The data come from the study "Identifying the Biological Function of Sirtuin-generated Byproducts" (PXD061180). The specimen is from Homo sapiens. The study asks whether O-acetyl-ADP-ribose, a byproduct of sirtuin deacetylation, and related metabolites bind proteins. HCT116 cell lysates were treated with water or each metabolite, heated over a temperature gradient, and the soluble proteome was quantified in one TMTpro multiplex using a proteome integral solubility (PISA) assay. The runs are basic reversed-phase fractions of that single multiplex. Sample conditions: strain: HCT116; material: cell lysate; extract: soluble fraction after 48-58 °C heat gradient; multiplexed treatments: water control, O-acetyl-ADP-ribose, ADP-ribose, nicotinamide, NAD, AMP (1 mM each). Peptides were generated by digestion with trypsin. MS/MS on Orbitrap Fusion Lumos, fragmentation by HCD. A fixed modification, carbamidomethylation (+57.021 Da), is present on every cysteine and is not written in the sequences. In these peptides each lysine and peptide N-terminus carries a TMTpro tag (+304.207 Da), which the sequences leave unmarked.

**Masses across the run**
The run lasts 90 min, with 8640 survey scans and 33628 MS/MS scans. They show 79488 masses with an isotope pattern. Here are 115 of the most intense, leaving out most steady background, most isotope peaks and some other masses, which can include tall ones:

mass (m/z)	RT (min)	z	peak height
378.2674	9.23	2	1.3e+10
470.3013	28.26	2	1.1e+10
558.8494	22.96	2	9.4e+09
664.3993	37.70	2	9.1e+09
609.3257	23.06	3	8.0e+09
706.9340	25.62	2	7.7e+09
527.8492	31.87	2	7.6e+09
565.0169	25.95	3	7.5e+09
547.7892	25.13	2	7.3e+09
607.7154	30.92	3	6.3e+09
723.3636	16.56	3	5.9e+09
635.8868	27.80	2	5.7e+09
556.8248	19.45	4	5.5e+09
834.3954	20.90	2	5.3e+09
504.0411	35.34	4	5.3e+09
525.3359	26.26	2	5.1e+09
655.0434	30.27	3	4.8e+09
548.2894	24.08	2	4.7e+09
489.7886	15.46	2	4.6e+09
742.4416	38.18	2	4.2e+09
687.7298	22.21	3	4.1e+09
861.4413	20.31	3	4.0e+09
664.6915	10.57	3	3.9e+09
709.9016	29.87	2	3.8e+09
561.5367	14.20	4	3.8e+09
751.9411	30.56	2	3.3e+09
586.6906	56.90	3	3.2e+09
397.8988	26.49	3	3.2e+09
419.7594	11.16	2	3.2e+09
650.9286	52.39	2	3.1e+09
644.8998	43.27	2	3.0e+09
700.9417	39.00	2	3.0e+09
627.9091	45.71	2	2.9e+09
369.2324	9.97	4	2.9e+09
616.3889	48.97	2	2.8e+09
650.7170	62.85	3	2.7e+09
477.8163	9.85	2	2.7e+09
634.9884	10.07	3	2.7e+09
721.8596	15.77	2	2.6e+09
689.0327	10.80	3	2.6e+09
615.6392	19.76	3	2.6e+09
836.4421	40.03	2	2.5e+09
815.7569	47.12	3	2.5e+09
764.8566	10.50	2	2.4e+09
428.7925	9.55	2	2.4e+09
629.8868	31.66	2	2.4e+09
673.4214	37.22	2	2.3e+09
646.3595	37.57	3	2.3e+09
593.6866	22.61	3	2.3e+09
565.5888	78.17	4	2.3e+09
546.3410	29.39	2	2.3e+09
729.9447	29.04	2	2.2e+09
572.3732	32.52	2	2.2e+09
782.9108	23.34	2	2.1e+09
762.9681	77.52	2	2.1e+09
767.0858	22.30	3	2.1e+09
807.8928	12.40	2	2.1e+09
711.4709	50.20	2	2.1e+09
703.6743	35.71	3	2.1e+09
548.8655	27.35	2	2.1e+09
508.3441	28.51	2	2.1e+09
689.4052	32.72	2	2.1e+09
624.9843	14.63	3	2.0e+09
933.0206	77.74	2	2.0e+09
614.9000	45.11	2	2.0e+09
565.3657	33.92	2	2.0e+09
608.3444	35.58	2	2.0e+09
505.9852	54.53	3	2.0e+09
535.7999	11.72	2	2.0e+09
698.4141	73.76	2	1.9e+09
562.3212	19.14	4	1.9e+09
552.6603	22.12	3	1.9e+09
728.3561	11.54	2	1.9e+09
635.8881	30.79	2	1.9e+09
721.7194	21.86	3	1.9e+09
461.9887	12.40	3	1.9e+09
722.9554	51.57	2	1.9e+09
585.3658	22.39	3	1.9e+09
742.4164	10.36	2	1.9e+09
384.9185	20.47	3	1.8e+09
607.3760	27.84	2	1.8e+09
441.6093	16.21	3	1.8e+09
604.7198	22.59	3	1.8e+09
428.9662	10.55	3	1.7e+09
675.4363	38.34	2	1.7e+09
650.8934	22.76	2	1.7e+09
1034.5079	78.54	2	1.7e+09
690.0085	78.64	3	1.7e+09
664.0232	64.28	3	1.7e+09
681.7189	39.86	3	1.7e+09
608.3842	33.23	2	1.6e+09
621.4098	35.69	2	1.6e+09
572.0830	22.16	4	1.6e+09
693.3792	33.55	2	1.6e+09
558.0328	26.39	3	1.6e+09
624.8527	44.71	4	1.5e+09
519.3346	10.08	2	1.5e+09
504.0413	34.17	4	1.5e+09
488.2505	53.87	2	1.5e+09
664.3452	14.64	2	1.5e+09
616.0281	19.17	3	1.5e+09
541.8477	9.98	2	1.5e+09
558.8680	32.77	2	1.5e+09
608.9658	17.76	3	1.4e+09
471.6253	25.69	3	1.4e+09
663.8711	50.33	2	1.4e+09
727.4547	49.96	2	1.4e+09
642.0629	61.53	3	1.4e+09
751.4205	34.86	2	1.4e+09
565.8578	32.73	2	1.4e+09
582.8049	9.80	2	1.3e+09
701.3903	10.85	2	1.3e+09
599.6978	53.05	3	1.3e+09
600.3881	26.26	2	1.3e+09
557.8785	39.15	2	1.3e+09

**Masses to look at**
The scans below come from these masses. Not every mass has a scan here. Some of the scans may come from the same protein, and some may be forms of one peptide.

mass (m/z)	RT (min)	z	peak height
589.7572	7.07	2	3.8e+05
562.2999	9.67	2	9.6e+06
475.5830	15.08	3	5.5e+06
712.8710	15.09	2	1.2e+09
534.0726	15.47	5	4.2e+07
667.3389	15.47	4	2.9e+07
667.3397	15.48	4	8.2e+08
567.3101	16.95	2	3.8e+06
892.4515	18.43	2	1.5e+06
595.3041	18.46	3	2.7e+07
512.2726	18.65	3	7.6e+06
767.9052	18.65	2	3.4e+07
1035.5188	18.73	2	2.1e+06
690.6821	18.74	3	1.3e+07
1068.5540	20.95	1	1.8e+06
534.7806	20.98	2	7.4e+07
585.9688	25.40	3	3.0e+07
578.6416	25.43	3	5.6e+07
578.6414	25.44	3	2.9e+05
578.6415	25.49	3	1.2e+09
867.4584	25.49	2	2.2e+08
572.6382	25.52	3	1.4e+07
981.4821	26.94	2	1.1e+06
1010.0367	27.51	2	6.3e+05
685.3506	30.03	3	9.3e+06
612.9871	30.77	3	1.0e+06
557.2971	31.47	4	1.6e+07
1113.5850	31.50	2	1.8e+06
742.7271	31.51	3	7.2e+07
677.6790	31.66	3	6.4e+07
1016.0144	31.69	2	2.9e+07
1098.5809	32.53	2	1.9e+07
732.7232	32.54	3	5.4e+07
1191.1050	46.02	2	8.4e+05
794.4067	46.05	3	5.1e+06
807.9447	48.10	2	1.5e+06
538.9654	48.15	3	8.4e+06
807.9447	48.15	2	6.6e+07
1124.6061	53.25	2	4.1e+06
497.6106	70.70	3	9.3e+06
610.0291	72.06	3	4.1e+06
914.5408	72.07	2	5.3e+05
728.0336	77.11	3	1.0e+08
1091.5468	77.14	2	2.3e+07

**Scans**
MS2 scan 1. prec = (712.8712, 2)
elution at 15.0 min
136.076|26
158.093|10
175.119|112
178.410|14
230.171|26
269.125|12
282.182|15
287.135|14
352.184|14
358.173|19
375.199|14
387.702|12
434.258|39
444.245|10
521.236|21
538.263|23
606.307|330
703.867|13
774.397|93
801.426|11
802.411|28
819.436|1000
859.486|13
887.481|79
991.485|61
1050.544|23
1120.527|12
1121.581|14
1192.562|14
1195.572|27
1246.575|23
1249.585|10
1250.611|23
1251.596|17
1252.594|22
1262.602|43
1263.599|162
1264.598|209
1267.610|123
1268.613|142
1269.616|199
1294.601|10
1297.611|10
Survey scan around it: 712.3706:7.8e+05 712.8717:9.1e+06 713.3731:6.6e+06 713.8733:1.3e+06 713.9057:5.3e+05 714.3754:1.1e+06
First choice: EGDPAIYAER
P(correct): 0.99
Peak annotations: Y immonium at 136.076; y1-NH3 at 158.093; y1 at 175.119; internal PAI at 282.182; y2-NH3 at 287.135; y3-NH3 at 358.173; y3 at 375.199; b1 at 434.258; y4-NH3 at 521.236; y4 at 538.263; b3 at 606.307; prec-H2O++ at 703.867; b5 at 774.397; y7-H2O at 801.426; y7-NH3 at 802.411; y7 at 819.436; a6 at 859.486; b6 at 887.481; y9 at 991.485; b7 at 1050.544; b8 at 1121.581

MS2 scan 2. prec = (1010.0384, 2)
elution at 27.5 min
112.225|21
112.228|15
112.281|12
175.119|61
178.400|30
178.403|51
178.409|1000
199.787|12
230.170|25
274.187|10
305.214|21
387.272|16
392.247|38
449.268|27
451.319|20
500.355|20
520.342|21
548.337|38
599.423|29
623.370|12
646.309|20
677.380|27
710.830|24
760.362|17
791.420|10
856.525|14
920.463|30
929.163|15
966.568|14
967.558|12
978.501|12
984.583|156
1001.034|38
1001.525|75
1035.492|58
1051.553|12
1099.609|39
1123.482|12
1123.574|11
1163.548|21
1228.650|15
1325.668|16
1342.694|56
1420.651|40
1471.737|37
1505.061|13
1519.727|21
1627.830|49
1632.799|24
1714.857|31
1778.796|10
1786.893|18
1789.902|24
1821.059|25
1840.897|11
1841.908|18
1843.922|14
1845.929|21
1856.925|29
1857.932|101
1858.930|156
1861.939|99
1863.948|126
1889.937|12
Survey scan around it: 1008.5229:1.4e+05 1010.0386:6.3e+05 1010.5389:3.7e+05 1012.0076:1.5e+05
First choice: SGVENEDQQEVILVR
P(correct): 0.99
Peak annotations: y1 at 175.119; y2 at 274.187; tag ion at 305.214; y3 at 387.272; b1 at 392.247; b2 at 449.268; y4 at 500.355; a3 at 520.342; b3 at 548.337; y5 at 599.423; b4 at 677.380; b5 at 791.420; y7 at 856.525; b6 at 920.463; y8-H2O at 966.568; y8-NH3 at 967.558; y8 at 984.583; prec-H2O++ at 1001.034; prec-NH3++ at 1001.525; b7 at 1035.492; y9 at 1099.609; b8 at 1163.548; y10 at 1228.650; y11-NH3 at 1325.668; y11 at 1342.694; b10 at 1420.651; y12 at 1471.737; b11 at 1519.727; y14 at 1627.830; b12 at 1632.799

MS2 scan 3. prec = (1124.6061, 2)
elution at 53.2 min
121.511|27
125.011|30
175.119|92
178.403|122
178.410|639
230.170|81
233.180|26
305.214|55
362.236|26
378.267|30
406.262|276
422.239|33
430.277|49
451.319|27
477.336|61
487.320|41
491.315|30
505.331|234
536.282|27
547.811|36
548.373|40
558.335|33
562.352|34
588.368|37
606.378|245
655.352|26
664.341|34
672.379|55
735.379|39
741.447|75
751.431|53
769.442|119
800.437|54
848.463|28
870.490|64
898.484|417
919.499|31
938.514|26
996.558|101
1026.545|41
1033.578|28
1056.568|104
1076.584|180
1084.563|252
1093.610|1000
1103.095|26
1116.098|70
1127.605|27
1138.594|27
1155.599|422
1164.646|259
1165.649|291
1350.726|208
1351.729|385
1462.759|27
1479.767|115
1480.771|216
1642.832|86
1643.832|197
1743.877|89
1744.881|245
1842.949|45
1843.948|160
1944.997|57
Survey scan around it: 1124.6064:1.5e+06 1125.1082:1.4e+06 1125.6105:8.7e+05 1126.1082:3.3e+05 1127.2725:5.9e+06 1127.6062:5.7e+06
First choice: TVTYEWAPPVQNQALAR
P(correct): 0.99
Peak annotations: y1 at 175.119; tag ion at 305.214; a1 at 378.267; b1 at 406.262; internal PPVQ at 422.239; y4 at 430.277; a2 at 477.336; b2-H2O at 487.320; b2 at 505.331; internal PPVQN at 536.282; y5 at 558.335; b3-H2O at 588.368; b3 at 606.378; y6-NH3 at 655.352; internal PPVQNQ at 664.341; y6 at 672.379; a4 at 741.447; b4-H2O at 751.431; b4 at 769.442; y7 at 800.437; a5 at 870.490; b5 at 898.484; y9 at 996.558; a6 at 1056.568; y10-NH3 at 1076.584; b6 at 1084.563; y10 at 1093.610; prec-NH3++ at 1116.098; a7 at 1127.605; b7 at 1155.599; y11 at 1164.646; y11 13C at 1165.649; y12 at 1350.726; y13 at 1479.767; y14 at 1642.832; y15 at 1743.877; y16 at 1842.949

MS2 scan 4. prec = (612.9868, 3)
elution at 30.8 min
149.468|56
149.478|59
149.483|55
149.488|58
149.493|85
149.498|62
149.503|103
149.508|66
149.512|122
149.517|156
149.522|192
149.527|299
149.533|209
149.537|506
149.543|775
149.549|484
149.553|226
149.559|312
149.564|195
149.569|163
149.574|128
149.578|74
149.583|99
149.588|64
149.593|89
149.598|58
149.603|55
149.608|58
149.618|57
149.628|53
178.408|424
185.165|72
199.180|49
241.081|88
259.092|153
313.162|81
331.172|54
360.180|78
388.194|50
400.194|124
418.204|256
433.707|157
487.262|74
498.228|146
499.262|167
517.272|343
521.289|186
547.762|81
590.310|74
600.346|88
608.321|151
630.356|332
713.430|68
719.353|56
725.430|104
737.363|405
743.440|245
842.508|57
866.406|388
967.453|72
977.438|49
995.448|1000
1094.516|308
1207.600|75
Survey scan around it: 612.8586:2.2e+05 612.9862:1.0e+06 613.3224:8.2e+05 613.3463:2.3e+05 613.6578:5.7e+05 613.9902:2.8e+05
First choice: SESEEEVLLVSS(-h2o)SR
P(correct): 0.40
Alternative assignments: SESEEEVLLVSSS(-h2o)R - 0.40
Positional isomers that this scan does not fully resolve.
Peak annotations (first sequence): internal EE-H2O at 241.081; internal EE at 259.092; y3-H2O at 313.162; y3 at 331.172; y4-H2O at 400.194; y4 at 418.204; y5-H2O at 499.262; y5 at 517.272; b2 at 521.289; b3-H2O at 590.310; b3 at 608.321; y6 at 630.356; b4-H2O at 719.353; y7-H2O at 725.430; b4 at 737.363; y7 at 743.440; y8 at 842.508; b5 at 866.406; a6 at 967.453; b6-H2O at 977.438; b6 at 995.448; b7 at 1094.516; b8 at 1207.600

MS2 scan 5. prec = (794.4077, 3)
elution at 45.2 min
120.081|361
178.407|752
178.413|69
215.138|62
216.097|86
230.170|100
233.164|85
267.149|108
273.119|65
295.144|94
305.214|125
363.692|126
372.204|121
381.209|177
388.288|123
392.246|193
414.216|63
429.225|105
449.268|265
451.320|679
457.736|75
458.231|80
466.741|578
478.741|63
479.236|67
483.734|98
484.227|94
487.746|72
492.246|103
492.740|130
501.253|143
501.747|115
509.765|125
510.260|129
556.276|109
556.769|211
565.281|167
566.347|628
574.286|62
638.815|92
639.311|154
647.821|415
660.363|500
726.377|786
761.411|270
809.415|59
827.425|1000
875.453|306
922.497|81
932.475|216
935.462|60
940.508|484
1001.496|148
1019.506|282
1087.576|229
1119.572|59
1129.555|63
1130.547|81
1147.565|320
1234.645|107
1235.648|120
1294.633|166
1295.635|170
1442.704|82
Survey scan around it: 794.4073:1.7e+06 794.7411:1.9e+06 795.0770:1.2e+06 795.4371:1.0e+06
First choice: SGPNTNGSQFFLTCDK
P(correct): 0.99
Peak annotations: F immonium at 120.081; internal LT at 215.138; internal NT at 216.097; internal FF-CO at 267.149; internal TNG at 273.119; internal FF at 295.144; tag ion at 305.214; y3++ at 363.692; b1 at 392.246; y4++ at 414.216; b2 at 449.268; y1 at 451.320; y2 at 566.347; b4 at 660.363; y3 at 726.377; b5 at 761.411; y4-H2O at 809.415; y4 at 827.425; b6 at 875.453; y5-H2O at 922.497; b7 at 932.475; y5 at 940.508; b8-H2O at 1001.496; b8 at 1019.506; y6 at 1087.576; a9 at 1119.572; b9-H2O at 1129.555; b9-NH3 at 1130.547; b9 at 1147.565; y7 at 1234.645; y7 13C at 1235.648; b10 at 1294.633; b10 13C at 1295.635

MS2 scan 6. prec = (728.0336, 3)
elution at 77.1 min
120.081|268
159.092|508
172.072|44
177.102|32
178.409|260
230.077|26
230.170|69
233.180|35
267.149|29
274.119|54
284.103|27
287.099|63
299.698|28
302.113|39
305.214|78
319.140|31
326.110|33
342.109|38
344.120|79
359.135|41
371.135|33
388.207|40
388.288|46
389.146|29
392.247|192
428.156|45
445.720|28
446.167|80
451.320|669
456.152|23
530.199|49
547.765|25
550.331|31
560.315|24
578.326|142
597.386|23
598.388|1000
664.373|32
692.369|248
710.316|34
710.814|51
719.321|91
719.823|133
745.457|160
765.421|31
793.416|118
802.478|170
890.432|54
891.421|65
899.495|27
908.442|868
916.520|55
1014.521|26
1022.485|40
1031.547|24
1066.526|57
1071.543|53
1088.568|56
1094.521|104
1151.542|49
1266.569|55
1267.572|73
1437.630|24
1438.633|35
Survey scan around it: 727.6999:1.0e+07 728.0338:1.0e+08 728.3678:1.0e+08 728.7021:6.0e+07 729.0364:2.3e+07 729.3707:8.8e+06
First choice: SWNTDWGDNGFFK
P(correct): 0.99
Peak annotations: F immonium at 120.081; W immonium at 159.092; internal NG at 172.072; internal DN at 230.077; internal DW-CO at 274.119; internal GDN at 287.099; y2++ at 299.698; internal DW at 302.113; tag ion at 305.214; internal NGF at 319.140; internal GDNG at 344.120; internal DWG at 359.135; b1 at 392.247; y1 at 451.320; a2 at 550.331; b2-H2O at 560.315; b2 at 578.326; y2 at 598.388; a3 at 664.373; b3 at 692.369; y3 at 745.457; a4 at 765.421; b4 at 793.416; y4 at 802.478; b5-H2O at 890.432; b5-NH3 at 891.421; y5-NH3 at 899.495; b5 at 908.442; y5 at 916.520; y6-NH3 at 1014.521; y6 at 1031.547; a6 at 1066.526; y7-NH3 at 1071.543; y7 at 1088.568; b6 at 1094.521; b7 at 1151.542; b8 at 1266.569; b8 13C at 1267.572; b10 at 1437.630; b10 13C at 1438.633

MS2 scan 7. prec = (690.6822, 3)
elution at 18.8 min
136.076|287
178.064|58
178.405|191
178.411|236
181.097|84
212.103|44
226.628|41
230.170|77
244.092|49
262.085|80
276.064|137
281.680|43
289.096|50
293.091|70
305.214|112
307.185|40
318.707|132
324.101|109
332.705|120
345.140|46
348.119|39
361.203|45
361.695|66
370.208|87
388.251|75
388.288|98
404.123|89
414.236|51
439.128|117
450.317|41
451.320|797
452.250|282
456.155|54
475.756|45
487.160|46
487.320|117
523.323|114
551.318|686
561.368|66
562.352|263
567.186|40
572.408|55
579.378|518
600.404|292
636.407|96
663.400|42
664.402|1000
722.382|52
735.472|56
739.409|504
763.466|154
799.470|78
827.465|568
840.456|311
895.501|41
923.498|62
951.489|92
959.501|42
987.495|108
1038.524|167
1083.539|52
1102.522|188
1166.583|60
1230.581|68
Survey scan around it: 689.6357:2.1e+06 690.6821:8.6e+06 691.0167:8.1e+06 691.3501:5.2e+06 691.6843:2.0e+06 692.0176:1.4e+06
First choice: M(ox)VIYCDQTCQK
P(correct): 0.99
Peak annotations: Y immonium at 136.076; internal DQ at 244.092; internal TC at 262.085; internal CD at 276.064; y2-NH3++ at 281.680; internal CQ at 289.096; tag ion at 305.214; internal YC at 324.101; internal DQT at 345.140; y3-NH3++ at 361.695; y3++ at 370.208; internal CDQ at 404.123; internal YCD at 439.128; y1 at 451.320; b1 at 452.250; y5-H2O++ at 475.756; b2-CH4SO at 487.320; a2 at 523.323; b2 at 551.318; y2-H2O at 561.368; y2-NH3 at 562.352; internal YCDQ at 567.186; y2 at 579.378; b3-CH4SO at 600.404; a3 at 636.407; b3 at 664.402; y3-NH3 at 722.382; y3 at 739.409; b4-CH4SO at 763.466; a4 at 799.470; b4 at 827.465; y4 at 840.456; b5-CH4SO at 923.498; y5-NH3 at 951.489; a5 at 959.501; b5 at 987.495; b6-CH4SO at 1038.524; y6 at 1083.539; b6 at 1102.522; b7-CH4SO at 1166.583; b7 at 1230.581

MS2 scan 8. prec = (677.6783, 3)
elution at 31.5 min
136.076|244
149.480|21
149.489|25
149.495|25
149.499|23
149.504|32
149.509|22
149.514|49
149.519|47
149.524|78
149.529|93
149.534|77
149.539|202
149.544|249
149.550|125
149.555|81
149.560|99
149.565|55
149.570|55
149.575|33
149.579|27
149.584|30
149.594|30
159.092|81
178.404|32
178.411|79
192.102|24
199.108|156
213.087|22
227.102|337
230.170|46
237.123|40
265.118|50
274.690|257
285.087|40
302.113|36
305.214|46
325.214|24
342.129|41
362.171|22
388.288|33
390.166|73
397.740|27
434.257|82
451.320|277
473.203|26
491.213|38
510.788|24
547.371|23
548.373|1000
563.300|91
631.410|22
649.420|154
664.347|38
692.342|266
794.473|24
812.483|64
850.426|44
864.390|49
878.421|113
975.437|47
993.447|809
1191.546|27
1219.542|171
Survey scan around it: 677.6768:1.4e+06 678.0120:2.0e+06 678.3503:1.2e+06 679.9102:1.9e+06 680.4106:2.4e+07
First choice: EEEWDPEYTPK
P(correct): 0.99
Peak annotations: Y immonium at 136.076; W immonium at 159.092; internal TP at 199.108; internal DP at 213.087; internal PE at 227.102; internal YT-CO at 237.123; internal YT at 265.118; y2++ at 274.690; internal WD at 302.113; tag ion at 305.214; y3++ at 325.214; internal DPE at 342.129; internal YTP at 362.171; internal PEY at 390.166; y4-H2O++ at 397.740; b1 at 434.257; y1 at 451.320; internal PEYT at 491.213; y6-H2O++ at 510.788; y2 at 548.373; b2 at 563.300; y3-H2O at 631.410; y3 at 649.420; a3 at 664.347; b3 at 692.342; y4-H2O at 794.473; y4 at 812.483; a4 at 850.426; b4 at 878.421; b5-H2O at 975.437; b5 at 993.447; a7 at 1191.546; b7 at 1219.542

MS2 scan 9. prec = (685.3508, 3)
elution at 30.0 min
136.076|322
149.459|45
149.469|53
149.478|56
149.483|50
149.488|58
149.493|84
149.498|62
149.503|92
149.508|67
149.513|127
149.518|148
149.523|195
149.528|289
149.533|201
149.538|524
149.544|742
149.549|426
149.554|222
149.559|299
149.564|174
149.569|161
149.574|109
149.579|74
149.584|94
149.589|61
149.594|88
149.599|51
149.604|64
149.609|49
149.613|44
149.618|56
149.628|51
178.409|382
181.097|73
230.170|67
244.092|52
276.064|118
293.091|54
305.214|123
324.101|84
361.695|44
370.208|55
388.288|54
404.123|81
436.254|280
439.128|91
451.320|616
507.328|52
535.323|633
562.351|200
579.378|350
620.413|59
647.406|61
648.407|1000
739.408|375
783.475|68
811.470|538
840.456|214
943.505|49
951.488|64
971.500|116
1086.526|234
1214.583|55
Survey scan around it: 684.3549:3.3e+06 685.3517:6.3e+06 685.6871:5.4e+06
Compared with scan 7, the neutral mass is about 15.99 Da lighter. The peaks in common include that scan's y1, y2, y3, y3++ and y4. Moved by the same mass: scan 7's b1 to 436.254, b2 to 535.323, b3 to 648.407, b4 to 811.470, b5 to 971.500.
First choice: MVIYCDQTCQK
P(correct): 0.99
Peak annotations: Y immonium at 136.076; internal DQ at 244.092; internal CD at 276.064; tag ion at 305.214; internal YC at 324.101; y3-NH3++ at 361.695; y3++ at 370.208; internal CDQ at 404.123; b1 at 436.254; internal YCD at 439.128; y1 at 451.320; a2 at 507.328; b2 at 535.323; y2-NH3 at 562.351; y2 at 579.378; a3 at 620.413; b3 at 648.407; y3 at 739.408; a4 at 783.475; b4 at 811.470; y4 at 840.456; a5 at 943.505; y5-NH3 at 951.488; b5 at 971.500; b6 at 1086.526; b7 at 1214.583

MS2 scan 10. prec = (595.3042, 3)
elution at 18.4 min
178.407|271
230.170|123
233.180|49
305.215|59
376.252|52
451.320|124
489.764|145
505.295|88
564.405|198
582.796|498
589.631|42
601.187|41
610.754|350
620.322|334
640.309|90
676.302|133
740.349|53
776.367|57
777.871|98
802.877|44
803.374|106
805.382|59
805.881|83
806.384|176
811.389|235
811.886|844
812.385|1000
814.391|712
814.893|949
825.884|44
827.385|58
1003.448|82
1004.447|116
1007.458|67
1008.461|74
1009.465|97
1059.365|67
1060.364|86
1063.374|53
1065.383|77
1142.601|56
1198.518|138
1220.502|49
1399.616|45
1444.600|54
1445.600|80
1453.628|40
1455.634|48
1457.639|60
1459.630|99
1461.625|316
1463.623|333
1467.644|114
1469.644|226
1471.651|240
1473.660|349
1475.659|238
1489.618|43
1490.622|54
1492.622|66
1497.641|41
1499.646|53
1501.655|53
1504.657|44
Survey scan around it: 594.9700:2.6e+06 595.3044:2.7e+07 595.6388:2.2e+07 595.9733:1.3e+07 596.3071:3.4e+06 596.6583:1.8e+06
First choice: AEDGENYDIK with a sodium ion in place of a proton (+21.982 Da) (unlocalised)
P(correct): 0.90
Peak annotations: tag ion at 305.215; b1 at 376.252; y1 at 451.320; y5++ at 489.764; b2 at 505.295; y2 at 564.405; y7++ at 582.796; prec-NH3+++ at 589.631; b3 at 620.322; y8++ at 640.309; b5 at 806.384; b8 at 1220.502

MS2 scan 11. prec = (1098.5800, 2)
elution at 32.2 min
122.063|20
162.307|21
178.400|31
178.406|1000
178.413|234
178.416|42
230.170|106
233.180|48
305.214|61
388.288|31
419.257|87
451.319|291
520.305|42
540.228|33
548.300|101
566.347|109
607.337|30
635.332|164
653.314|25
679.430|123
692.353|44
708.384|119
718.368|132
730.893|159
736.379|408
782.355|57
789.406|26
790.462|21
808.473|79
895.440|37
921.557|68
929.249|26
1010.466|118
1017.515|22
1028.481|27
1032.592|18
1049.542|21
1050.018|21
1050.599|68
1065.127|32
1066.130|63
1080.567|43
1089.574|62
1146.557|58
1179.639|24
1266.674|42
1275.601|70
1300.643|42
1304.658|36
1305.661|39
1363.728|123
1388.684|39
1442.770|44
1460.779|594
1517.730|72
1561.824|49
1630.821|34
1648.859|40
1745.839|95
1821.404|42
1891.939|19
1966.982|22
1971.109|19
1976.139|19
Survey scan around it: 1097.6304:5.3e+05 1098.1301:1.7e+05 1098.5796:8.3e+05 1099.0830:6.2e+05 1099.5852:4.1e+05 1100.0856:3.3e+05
First choice: NESTPPSEELELDK
P(correct): 0.99
Peak annotations: tag ion at 305.214; b1 at 419.257; y1 at 451.319; a2 at 520.305; internal PPSEE at 540.228; b2 at 548.300; y2 at 566.347; a3 at 607.337; b3 at 635.332; internal PPSEEL at 653.314; y3 at 679.430; a4 at 708.384; b4-H2O at 718.368; y10++ at 730.893; b4 at 736.379; y4-H2O at 790.462; y4 at 808.473; y5 at 921.557; b7 at 1017.515; y6-H2O at 1032.592; y6 at 1050.599; prec-H2O++ at 1089.574; b8 at 1146.557; y7 at 1179.639; y8 at 1266.674; b9 at 1275.601; y9 at 1363.728; b10 at 1388.684; y10-H2O at 1442.770; y10 at 1460.779; b11 at 1517.730; y11 at 1561.824; b12 at 1630.821; y12 at 1648.859; b13 at 1745.839

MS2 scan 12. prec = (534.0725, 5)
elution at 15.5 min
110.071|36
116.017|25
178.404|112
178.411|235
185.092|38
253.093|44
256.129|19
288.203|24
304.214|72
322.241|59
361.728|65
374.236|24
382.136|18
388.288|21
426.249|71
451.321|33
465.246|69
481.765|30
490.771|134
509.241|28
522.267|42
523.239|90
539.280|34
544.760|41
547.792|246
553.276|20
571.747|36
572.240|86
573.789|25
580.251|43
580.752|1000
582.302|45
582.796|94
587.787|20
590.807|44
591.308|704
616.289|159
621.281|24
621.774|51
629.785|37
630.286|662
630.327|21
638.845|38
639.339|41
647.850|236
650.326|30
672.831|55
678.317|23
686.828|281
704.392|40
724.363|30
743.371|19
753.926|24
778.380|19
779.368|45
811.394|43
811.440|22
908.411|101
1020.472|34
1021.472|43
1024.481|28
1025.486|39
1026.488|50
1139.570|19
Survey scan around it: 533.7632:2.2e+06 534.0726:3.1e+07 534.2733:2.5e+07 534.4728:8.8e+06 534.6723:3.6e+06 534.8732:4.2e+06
First choice: CGQEEHDVLLSNEEDRK
P(correct): 0.99
Peak annotations: H immonium at 110.071; internal HD at 253.093; y2++ at 304.214; y3++ at 361.728; internal EHD at 382.136; y4++ at 426.249; y1 at 451.321; b1 at 465.246; y5-H2O++ at 481.765; y5++ at 490.771; b2 at 522.267; b6++ at 523.239; y6-NH3++ at 539.280; y6++ at 547.792; b7-H2O++ at 571.747; b7-NH3++ at 572.240; b7++ at 580.752; y7-H2O++ at 582.302; y7-NH3++ at 582.796; y7++ at 591.308; b8-H2O++ at 621.281; b8-NH3++ at 621.774; b8++ at 630.286; y8-H2O++ at 638.845; y8-NH3++ at 639.339; y8++ at 647.850; b3 at 650.326; b9-NH3++ at 678.317; b9++ at 686.828; y9++ at 704.392; b10++ at 743.371; y10++ at 753.926; b11-NH3++ at 778.380; b4 at 779.368; y11++ at 811.440; b5 at 908.411

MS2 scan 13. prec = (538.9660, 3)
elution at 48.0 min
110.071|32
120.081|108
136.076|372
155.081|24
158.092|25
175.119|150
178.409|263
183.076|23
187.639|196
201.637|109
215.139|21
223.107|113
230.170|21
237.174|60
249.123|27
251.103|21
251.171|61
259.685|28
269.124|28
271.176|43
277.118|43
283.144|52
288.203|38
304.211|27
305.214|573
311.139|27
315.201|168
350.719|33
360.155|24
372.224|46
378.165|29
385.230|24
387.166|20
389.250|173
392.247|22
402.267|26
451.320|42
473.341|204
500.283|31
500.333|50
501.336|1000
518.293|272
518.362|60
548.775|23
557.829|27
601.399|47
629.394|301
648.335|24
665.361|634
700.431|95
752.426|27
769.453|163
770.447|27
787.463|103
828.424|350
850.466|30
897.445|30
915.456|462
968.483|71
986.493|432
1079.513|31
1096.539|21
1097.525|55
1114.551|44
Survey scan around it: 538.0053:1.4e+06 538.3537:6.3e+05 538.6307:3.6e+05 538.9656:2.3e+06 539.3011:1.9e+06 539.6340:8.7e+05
First choice: PVQASYFETLR
P(correct): 0.99
Peak annotations: F immonium at 120.081; Y immonium at 136.076; y1-NH3 at 158.092; y1 at 175.119; internal TL at 215.139; internal SY-CO at 223.107; internal FE-CO at 249.123; internal SY at 251.103; y2-NH3 at 271.176; internal FE at 277.118; internal YF-CO at 283.144; y2 at 288.203; tag ion at 305.214; internal YF at 311.139; internal FET-H2O at 360.155; y3-NH3 at 372.224; internal FET at 378.165; y3 at 389.250; b1 at 402.267; a2 at 473.341; y4-H2O at 500.283; b2 at 501.336; y4 at 518.293; y9-H2O++ at 548.775; a3 at 601.399; b3 at 629.394; y5-NH3 at 648.335; y5 at 665.361; b4 at 700.431; b5-H2O at 769.453; b5 at 787.463; y6 at 828.424; y7-H2O at 897.445; y7 at 915.456; y8-H2O at 968.483; y8 at 986.493; y9-H2O at 1096.539; y9-NH3 at 1097.525; y9 at 1114.551

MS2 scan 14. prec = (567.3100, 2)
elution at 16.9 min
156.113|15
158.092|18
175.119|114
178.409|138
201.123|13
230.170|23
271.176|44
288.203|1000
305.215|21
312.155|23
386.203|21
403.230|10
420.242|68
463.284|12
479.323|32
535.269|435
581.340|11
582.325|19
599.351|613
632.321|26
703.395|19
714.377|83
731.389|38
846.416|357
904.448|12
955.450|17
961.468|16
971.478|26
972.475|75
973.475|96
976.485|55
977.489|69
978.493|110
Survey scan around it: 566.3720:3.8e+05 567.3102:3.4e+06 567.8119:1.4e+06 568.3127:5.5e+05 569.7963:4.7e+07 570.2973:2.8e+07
First choice: DDPVDLR
P(correct): 0.99
Peak annotations: y1-NH3 at 158.092; y1 at 175.119; y2-NH3 at 271.176; y2 at 288.203; tag ion at 305.215; internal DPV at 312.155; y3-NH3 at 386.203; y3 at 403.230; b1 at 420.242; b2 at 535.269; y5-H2O at 581.340; y5-NH3 at 582.325; y5 at 599.351; b3 at 632.321; a4 at 703.395; y6 at 714.377; b4 at 731.389; b5 at 846.416

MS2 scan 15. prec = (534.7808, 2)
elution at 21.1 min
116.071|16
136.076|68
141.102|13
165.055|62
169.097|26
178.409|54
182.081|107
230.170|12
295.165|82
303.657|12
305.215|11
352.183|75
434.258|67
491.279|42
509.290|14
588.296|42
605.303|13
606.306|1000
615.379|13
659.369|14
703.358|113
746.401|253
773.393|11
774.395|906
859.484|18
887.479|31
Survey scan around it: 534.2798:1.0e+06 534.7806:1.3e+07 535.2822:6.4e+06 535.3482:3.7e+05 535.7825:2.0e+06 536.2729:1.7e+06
Relative to scan 1, the neutral mass is about 356.18 Da lighter. Recurring here: scan 1's b1, b3, b5 and b6. Shifted by that mass: scan 1's y4 to 182.081 (y1 here).
First choice: EGDPAIY
P(correct): 0.99
Peak annotations: Y immonium at 136.076; internal PA-CO at 141.102; internal PA at 169.097; y1 at 182.081; y2 at 295.165; tag ion at 305.215; b1 at 434.258; b2 at 491.279; b3-H2O at 588.296; b3 at 606.306; b4 at 703.358; a5 at 746.401; b5 at 774.395; a6 at 859.484; b6 at 887.479

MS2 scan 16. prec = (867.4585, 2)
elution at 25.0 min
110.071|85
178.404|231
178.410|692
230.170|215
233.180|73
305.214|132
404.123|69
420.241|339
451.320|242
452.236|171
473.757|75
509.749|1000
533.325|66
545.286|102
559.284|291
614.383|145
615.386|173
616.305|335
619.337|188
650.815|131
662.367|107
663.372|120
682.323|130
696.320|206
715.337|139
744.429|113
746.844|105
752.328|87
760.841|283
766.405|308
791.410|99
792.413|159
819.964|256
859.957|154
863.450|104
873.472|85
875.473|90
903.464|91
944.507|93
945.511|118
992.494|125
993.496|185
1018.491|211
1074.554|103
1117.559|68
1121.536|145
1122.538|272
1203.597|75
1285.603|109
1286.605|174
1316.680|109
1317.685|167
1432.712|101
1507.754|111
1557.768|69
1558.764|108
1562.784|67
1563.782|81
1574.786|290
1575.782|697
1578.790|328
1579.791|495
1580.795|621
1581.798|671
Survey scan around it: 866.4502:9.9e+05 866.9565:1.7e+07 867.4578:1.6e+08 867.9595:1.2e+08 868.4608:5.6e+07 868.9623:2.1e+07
First choice: DLEEAEEYK
P(correct): 0.90
Peak annotations: tag ion at 305.214; b1 at 420.241; y1 at 451.320; b2 at 533.325; y2 at 614.383; b3 at 662.367; b4 at 791.410

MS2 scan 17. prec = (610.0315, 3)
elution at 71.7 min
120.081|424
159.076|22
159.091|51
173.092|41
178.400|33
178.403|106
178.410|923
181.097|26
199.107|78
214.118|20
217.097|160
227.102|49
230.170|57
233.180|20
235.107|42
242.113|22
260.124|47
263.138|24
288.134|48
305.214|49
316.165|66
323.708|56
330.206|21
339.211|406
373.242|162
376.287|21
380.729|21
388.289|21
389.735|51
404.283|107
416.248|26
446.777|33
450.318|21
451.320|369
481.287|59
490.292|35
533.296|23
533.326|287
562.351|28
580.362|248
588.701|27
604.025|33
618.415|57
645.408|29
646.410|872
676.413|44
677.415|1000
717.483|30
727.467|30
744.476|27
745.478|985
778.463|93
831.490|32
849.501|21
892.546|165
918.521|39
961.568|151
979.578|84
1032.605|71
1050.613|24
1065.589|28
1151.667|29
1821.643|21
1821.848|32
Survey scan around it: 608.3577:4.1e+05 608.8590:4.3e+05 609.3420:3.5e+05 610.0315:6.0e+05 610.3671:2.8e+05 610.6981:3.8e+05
First choice: VELVFSATPEK
P(correct): 0.99
Peak annotations: F immonium at 120.081; internal SA at 159.076; internal AT at 173.092; internal TP-H2O at 181.097; internal TP at 199.107; internal FS-H2O at 217.097; internal PE at 227.102; internal FS at 235.107; internal SAT-H2O at 242.113; internal SAT at 260.124; tag ion at 305.214; y3-H2O++ at 330.206; y3++ at 339.211; a1 at 376.287; y4-H2O++ at 380.729; y4++ at 389.735; b1 at 404.283; y5-H2O++ at 416.248; y1 at 451.320; y7-H2O++ at 533.296; b2 at 533.326; y2-H2O at 562.351; y2 at 580.362; prec-H2O+++ at 604.025; a3 at 618.415; b3 at 646.410; y3 at 677.415; a4 at 717.483; b4-H2O at 727.467; b4 at 745.478; y4 at 778.463; y5-H2O at 831.490; y5 at 849.501; b5 at 892.546; y6-H2O at 918.521; b6-H2O at 961.568; b6 at 979.578; b7-H2O at 1032.605; b7 at 1050.613; y7-H2O at 1065.589; b8 at 1151.667

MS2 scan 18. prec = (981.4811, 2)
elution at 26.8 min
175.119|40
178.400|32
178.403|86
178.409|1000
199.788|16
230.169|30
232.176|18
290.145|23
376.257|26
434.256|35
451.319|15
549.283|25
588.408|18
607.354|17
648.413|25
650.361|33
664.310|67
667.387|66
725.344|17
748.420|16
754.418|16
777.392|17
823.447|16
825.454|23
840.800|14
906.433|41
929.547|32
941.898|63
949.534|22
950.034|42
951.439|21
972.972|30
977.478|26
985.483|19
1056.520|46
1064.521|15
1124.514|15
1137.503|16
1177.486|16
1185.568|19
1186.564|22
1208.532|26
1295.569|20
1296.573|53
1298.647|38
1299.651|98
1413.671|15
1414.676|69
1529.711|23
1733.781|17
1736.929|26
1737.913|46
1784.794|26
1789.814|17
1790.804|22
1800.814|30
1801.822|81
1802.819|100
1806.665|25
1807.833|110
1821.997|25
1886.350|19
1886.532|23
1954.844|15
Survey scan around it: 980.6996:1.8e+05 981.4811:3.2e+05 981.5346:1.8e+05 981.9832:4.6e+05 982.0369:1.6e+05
First choice: EDDLEACASPPALGGR
P(correct): 0.99
Peak annotations: y1 at 175.119; b1 at 434.256; b2 at 549.283; y7-NH3 at 650.361; b3 at 664.310; y7 at 667.387; y8 at 754.418; b4 at 777.392; y9 at 825.454; b5 at 906.433; prec-NH3++ at 972.972; b6 at 977.478; y10 at 985.483; y11 at 1056.520; b7 at 1137.503; y12 at 1185.568; y12 13C at 1186.564; b8 at 1208.532; b9 at 1295.569; y13 at 1298.647; y14 at 1413.671

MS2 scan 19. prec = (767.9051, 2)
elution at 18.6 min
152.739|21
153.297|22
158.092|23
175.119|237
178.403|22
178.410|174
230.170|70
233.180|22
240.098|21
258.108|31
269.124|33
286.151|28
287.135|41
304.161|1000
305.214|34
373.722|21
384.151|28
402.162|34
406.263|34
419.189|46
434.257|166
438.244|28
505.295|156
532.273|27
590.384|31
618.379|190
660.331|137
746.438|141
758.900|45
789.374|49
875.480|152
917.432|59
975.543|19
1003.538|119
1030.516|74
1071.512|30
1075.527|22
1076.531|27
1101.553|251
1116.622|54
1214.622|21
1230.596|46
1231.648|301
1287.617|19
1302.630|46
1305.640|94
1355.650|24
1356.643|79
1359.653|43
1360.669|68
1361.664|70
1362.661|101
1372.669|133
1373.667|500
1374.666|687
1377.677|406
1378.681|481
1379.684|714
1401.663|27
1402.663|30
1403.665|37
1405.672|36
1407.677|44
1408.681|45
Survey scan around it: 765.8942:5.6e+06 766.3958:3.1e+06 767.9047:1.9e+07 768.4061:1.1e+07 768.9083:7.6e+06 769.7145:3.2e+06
First choice: EALQEQLDER
P(correct): 0.99
Peak annotations: y1-NH3 at 158.092; y1 at 175.119; internal QE-H2O at 240.098; internal QE at 258.108; y2-H2O at 286.151; y2-NH3 at 287.135; y2 at 304.161; tag ion at 305.214; y3-NH3 at 402.162; a1 at 406.263; y3 at 419.189; b1 at 434.257; b2 at 505.295; y4 at 532.273; a3 at 590.384; b3 at 618.379; y5 at 660.331; b4 at 746.438; prec-H2O++ at 758.900; y6 at 789.374; b5 at 875.480; y7 at 917.432; a6 at 975.543; b6 at 1003.538; y8 at 1030.516; y9 at 1101.553; b7 at 1116.622; b8-NH3 at 1214.622; b8 at 1231.648

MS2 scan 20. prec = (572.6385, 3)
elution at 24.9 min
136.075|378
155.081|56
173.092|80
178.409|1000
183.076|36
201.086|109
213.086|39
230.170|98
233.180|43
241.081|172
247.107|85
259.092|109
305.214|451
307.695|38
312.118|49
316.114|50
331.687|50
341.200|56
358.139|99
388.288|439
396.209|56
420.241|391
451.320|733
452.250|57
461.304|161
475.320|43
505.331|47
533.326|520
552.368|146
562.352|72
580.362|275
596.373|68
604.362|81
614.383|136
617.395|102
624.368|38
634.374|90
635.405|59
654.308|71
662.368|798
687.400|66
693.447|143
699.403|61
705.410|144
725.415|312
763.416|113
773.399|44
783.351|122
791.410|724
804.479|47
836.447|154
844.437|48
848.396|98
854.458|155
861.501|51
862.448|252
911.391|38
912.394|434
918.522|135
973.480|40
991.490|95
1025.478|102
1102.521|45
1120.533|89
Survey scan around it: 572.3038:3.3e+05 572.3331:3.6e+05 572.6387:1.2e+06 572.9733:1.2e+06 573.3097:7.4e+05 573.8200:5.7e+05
Compared with scan 16, this peptide measures about 18.01 Da lighter. The peaks in common include scan 16's b1, b2, b3, b4, y1 and y2.
First choice: DLEEAEE(-h2o)YK
P(correct): 0.80
Alternative assignments: DLEEAE(-h2o)EYK - 0.10
Positional isomers that this scan does not fully resolve.
Peak annotations (first sequence): Y immonium at 136.075; internal EA-CO at 173.092; internal EA-H2O at 183.076; internal EA at 201.086; internal EE(-h2o)-CO at 213.086; internal EE(-h2o) at 241.081; internal EE at 259.092; tag ion at 305.214; y2++ at 307.695; internal AEE(-h2o) at 312.118; b1 at 420.241; y1 at 451.320; a2 at 505.331; b2 at 533.326; y2-H2O at 596.373; y2 at 614.383; a3 at 634.374; b3 at 662.368; y3 at 725.415; a4 at 763.416; b4-H2O at 773.399; b4 at 791.410; y4-H2O at 836.447; b5-H2O at 844.437; y4 at 854.458; b5 at 862.448; b6-H2O at 973.480; b6 at 991.490; b7 at 1102.521

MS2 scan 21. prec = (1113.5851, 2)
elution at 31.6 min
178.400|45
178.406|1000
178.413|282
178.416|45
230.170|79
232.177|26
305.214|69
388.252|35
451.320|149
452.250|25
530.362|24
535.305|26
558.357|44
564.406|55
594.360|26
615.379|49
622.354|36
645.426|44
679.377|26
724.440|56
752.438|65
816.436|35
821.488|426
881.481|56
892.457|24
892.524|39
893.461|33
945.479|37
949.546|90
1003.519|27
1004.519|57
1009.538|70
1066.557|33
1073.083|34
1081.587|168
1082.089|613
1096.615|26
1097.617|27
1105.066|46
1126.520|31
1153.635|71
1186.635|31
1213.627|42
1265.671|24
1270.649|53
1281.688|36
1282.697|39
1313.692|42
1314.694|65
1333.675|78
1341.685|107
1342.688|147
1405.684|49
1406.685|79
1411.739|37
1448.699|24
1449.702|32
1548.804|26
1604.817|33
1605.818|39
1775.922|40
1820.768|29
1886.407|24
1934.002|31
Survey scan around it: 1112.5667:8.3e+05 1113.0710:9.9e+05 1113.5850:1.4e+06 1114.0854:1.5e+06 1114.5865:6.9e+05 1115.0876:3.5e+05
First choice: M(ox)GLGHEQGFGAPCLK
P(correct): 0.99
Peak annotations: tag ion at 305.214; y1 at 451.320; b1 at 452.250; b3-CH4SO at 558.357; y2 at 564.406; a3 at 594.360; b4-CH4SO at 615.379; b3 at 622.354; b4 at 679.377; y3 at 724.440; b5-CH4SO at 752.438; b5 at 816.436; y4 at 821.488; b6-CH4SO at 881.481; y5 at 892.524; b6 at 945.479; y6 at 949.546; b7-CH4SO at 1009.538; b8-CH4SO at 1066.557; prec-CH4SO++ at 1081.587; y7 at 1096.615; y7 13C at 1097.617; prec-NH3++ at 1105.066; y8 at 1153.635; b9-CH4SO at 1213.627; b10-CH4SO at 1270.649; y9 at 1281.688; y9 13C at 1282.697; b11-CH4SO at 1341.685; b11-CH4SO 13C at 1342.688; b11 at 1405.684; b11 13C at 1406.685; y12 at 1604.817; y12 13C at 1605.818

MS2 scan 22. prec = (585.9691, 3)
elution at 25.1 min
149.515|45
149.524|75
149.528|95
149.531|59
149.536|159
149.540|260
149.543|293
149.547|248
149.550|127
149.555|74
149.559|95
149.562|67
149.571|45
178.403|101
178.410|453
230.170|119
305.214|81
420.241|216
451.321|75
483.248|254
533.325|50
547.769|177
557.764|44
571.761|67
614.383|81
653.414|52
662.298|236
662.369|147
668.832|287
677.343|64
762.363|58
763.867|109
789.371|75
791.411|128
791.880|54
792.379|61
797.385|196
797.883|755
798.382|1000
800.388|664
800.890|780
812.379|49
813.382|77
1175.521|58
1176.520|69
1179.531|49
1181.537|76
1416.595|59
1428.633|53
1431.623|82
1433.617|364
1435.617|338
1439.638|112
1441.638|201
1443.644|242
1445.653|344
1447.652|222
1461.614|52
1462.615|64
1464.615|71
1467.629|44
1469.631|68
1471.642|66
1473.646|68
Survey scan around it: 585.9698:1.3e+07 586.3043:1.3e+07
First choice: DLEEAEEYK with a sodium ion in place of a proton (+21.982 Da); the site is not settled
P(correct): 0.40
Peak annotations: tag ion at 305.214; b1 at 420.241; y1 at 451.321; y5++ at 483.248; b2 at 533.325; y6++ at 547.769; y2 at 614.383; b3 at 662.369; y8++ at 668.832; b4 at 791.411

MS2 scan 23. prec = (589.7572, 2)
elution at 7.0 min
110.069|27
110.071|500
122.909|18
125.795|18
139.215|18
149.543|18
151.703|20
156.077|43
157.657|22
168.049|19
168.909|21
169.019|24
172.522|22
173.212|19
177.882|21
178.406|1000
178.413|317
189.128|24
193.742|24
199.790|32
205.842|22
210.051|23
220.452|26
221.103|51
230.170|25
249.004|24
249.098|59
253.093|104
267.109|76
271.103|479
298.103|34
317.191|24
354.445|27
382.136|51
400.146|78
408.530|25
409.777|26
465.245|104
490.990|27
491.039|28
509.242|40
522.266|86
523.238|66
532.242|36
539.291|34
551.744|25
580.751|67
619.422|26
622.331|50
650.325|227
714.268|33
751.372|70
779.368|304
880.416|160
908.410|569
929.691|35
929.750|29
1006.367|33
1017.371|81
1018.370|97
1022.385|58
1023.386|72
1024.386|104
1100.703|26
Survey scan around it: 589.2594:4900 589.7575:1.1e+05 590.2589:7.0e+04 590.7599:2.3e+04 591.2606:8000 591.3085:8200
Relative to scan 12, this peptide measures about 1487.83 Da lighter. The peaks in common include that scan's b1, b2, b3, b4, b5 and b6++.
First choice: CGQEEHD
P(correct): 0.98
Peak annotations: H immonium at 110.071; internal EH-H2O at 249.098; y2-H2O at 253.093; internal EH at 267.109; y2 at 271.103; y3-H2O at 382.136; y3 at 400.146; b1 at 465.245; b2 at 522.266; b6++ at 523.238; prec-H2O++ at 580.751; a3 at 622.331; b3 at 650.325; y6 at 714.268; a4 at 751.372; b4 at 779.368; a5 at 880.416; b5 at 908.410

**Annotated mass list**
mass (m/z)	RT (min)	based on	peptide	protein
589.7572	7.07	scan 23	CGQEEHD	TES
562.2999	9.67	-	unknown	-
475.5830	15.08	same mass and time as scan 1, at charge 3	EGDPAIYAER	TES
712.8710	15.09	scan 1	EGDPAIYAER	TES
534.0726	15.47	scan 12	CGQEEHDVLLSNEEDRK	TES
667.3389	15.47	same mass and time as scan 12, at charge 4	CGQEEHDVLLSNEEDRK	TES
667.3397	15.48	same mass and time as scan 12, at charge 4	CGQEEHDVLLSNEEDRK	TES
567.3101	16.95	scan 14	DDPVDLR	THRAP3
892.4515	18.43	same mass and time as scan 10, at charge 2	AEDGENYDIK with a sodium ion in place of a proton (+21.982 Da); the site is not settled	TBCA
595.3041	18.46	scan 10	AEDGENYDIK + a sodium ion in place of a proton (+21.982 Da) (site open)	TBCA
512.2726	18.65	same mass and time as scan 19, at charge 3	EALQEQLDER	GOLGA4
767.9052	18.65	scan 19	EALQEQLDER	GOLGA4
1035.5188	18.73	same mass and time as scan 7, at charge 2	M(ox)VIYCDQTCQK	ANKMY2
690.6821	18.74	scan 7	M(ox)VIYCDQTCQK	ANKMY2
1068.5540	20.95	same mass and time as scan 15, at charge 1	EGDPAIY	TES
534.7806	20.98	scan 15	EGDPAIY	TES
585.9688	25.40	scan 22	DLEEAEEYK, carrying a sodium ion in place of a proton (+21.982 Da) at an undetermined site (only a guess)	TBCA, if the peptide is right
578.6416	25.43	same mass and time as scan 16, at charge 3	DLEEAEEYK	TBCA
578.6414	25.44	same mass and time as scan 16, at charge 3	DLEEAEEYK	TBCA
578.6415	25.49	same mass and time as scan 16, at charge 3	DLEEAEEYK	TBCA
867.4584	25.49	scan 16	DLEEAEEYK	TBCA
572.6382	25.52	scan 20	DLEEAEE(-h2o)YK (site uncertain)	TBCA
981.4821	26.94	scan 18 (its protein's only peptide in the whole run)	EDDLEACASPPALGGR	LRFN3 (rests on one peptide)
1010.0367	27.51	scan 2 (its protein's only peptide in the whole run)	SGVENEDQQEVILVR	CWF19L2 (rests on one peptide)
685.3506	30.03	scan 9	MVIYCDQTCQK	ANKMY2
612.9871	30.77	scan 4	SESEEEVLLVSS(-h2o)SR (site uncertain)	NUDT3
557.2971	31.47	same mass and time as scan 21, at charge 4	M(ox)GLGHEQGFGAPCLK	TES
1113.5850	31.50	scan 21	M(ox)GLGHEQGFGAPCLK	TES
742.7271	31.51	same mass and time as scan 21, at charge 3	M(ox)GLGHEQGFGAPCLK	TES
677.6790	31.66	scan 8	EEEWDPEYTPK	THRAP3 (or a close relative)
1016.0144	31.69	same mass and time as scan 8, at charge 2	EEEWDPEYTPK	THRAP3 (or a close relative)
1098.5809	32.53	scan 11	NESTPPSEELELDK	TRMT10C
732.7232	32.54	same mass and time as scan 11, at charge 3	NESTPPSEELELDK	TRMT10C
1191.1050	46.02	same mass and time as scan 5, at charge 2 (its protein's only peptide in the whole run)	SGPNTNGSQFFLTCDK	PPIE (rests on one peptide)
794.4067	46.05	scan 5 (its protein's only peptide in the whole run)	SGPNTNGSQFFLTCDK	PPIE (rests on one peptide)
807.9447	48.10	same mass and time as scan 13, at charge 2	PVQASYFETLR	NUDT3
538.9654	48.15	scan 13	PVQASYFETLR	NUDT3
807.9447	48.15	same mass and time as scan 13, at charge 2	PVQASYFETLR	NUDT3
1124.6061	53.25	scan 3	TVTYEWAPPVQNQALAR	TES
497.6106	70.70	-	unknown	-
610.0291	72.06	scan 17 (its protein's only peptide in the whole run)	VELVFSATPEK	TNS3 (rests on one peptide)
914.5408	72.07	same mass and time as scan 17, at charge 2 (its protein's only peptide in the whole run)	VELVFSATPEK	TNS3 (rests on one peptide)
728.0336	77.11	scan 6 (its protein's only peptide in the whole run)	SWNTDWGDNGFFK	CTSB (rests on one peptide)
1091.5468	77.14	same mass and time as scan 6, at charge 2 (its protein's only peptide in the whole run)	SWNTDWGDNGFFK	CTSB (rests on one peptide)

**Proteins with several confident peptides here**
- Scans 1, 3, 12, 15, 21 and 23: 6 peptides of Testin (TES, Q9UGI8). These scans cover residues 10-24, 46-62, 108-124 and 245-254 of its 421 residues.
- Scans 4 and 13: 2 peptides of Diphosphoinositol polyphosphate phosphohydrolase 1 (NUDT3, O95989). These scans cover residues 28-41 and 134-144 of its 172 residues.
- Scans 8 and 14: 2 peptides of Thyroid hormone receptor-associated protein 3 (THRAP3, Q9Y2W1). These scans cover residues 712-718 and 866-876 of its 955 residues. 1 of the peptides could also come from a close relative.
- Scans 10, 16 and 20: 2 peptides of Tubulin-specific chaperone A (TBCA, O75347). These scans cover residues 42-51 and 87-95 of its 108 residues. Scan 22 may belong here too.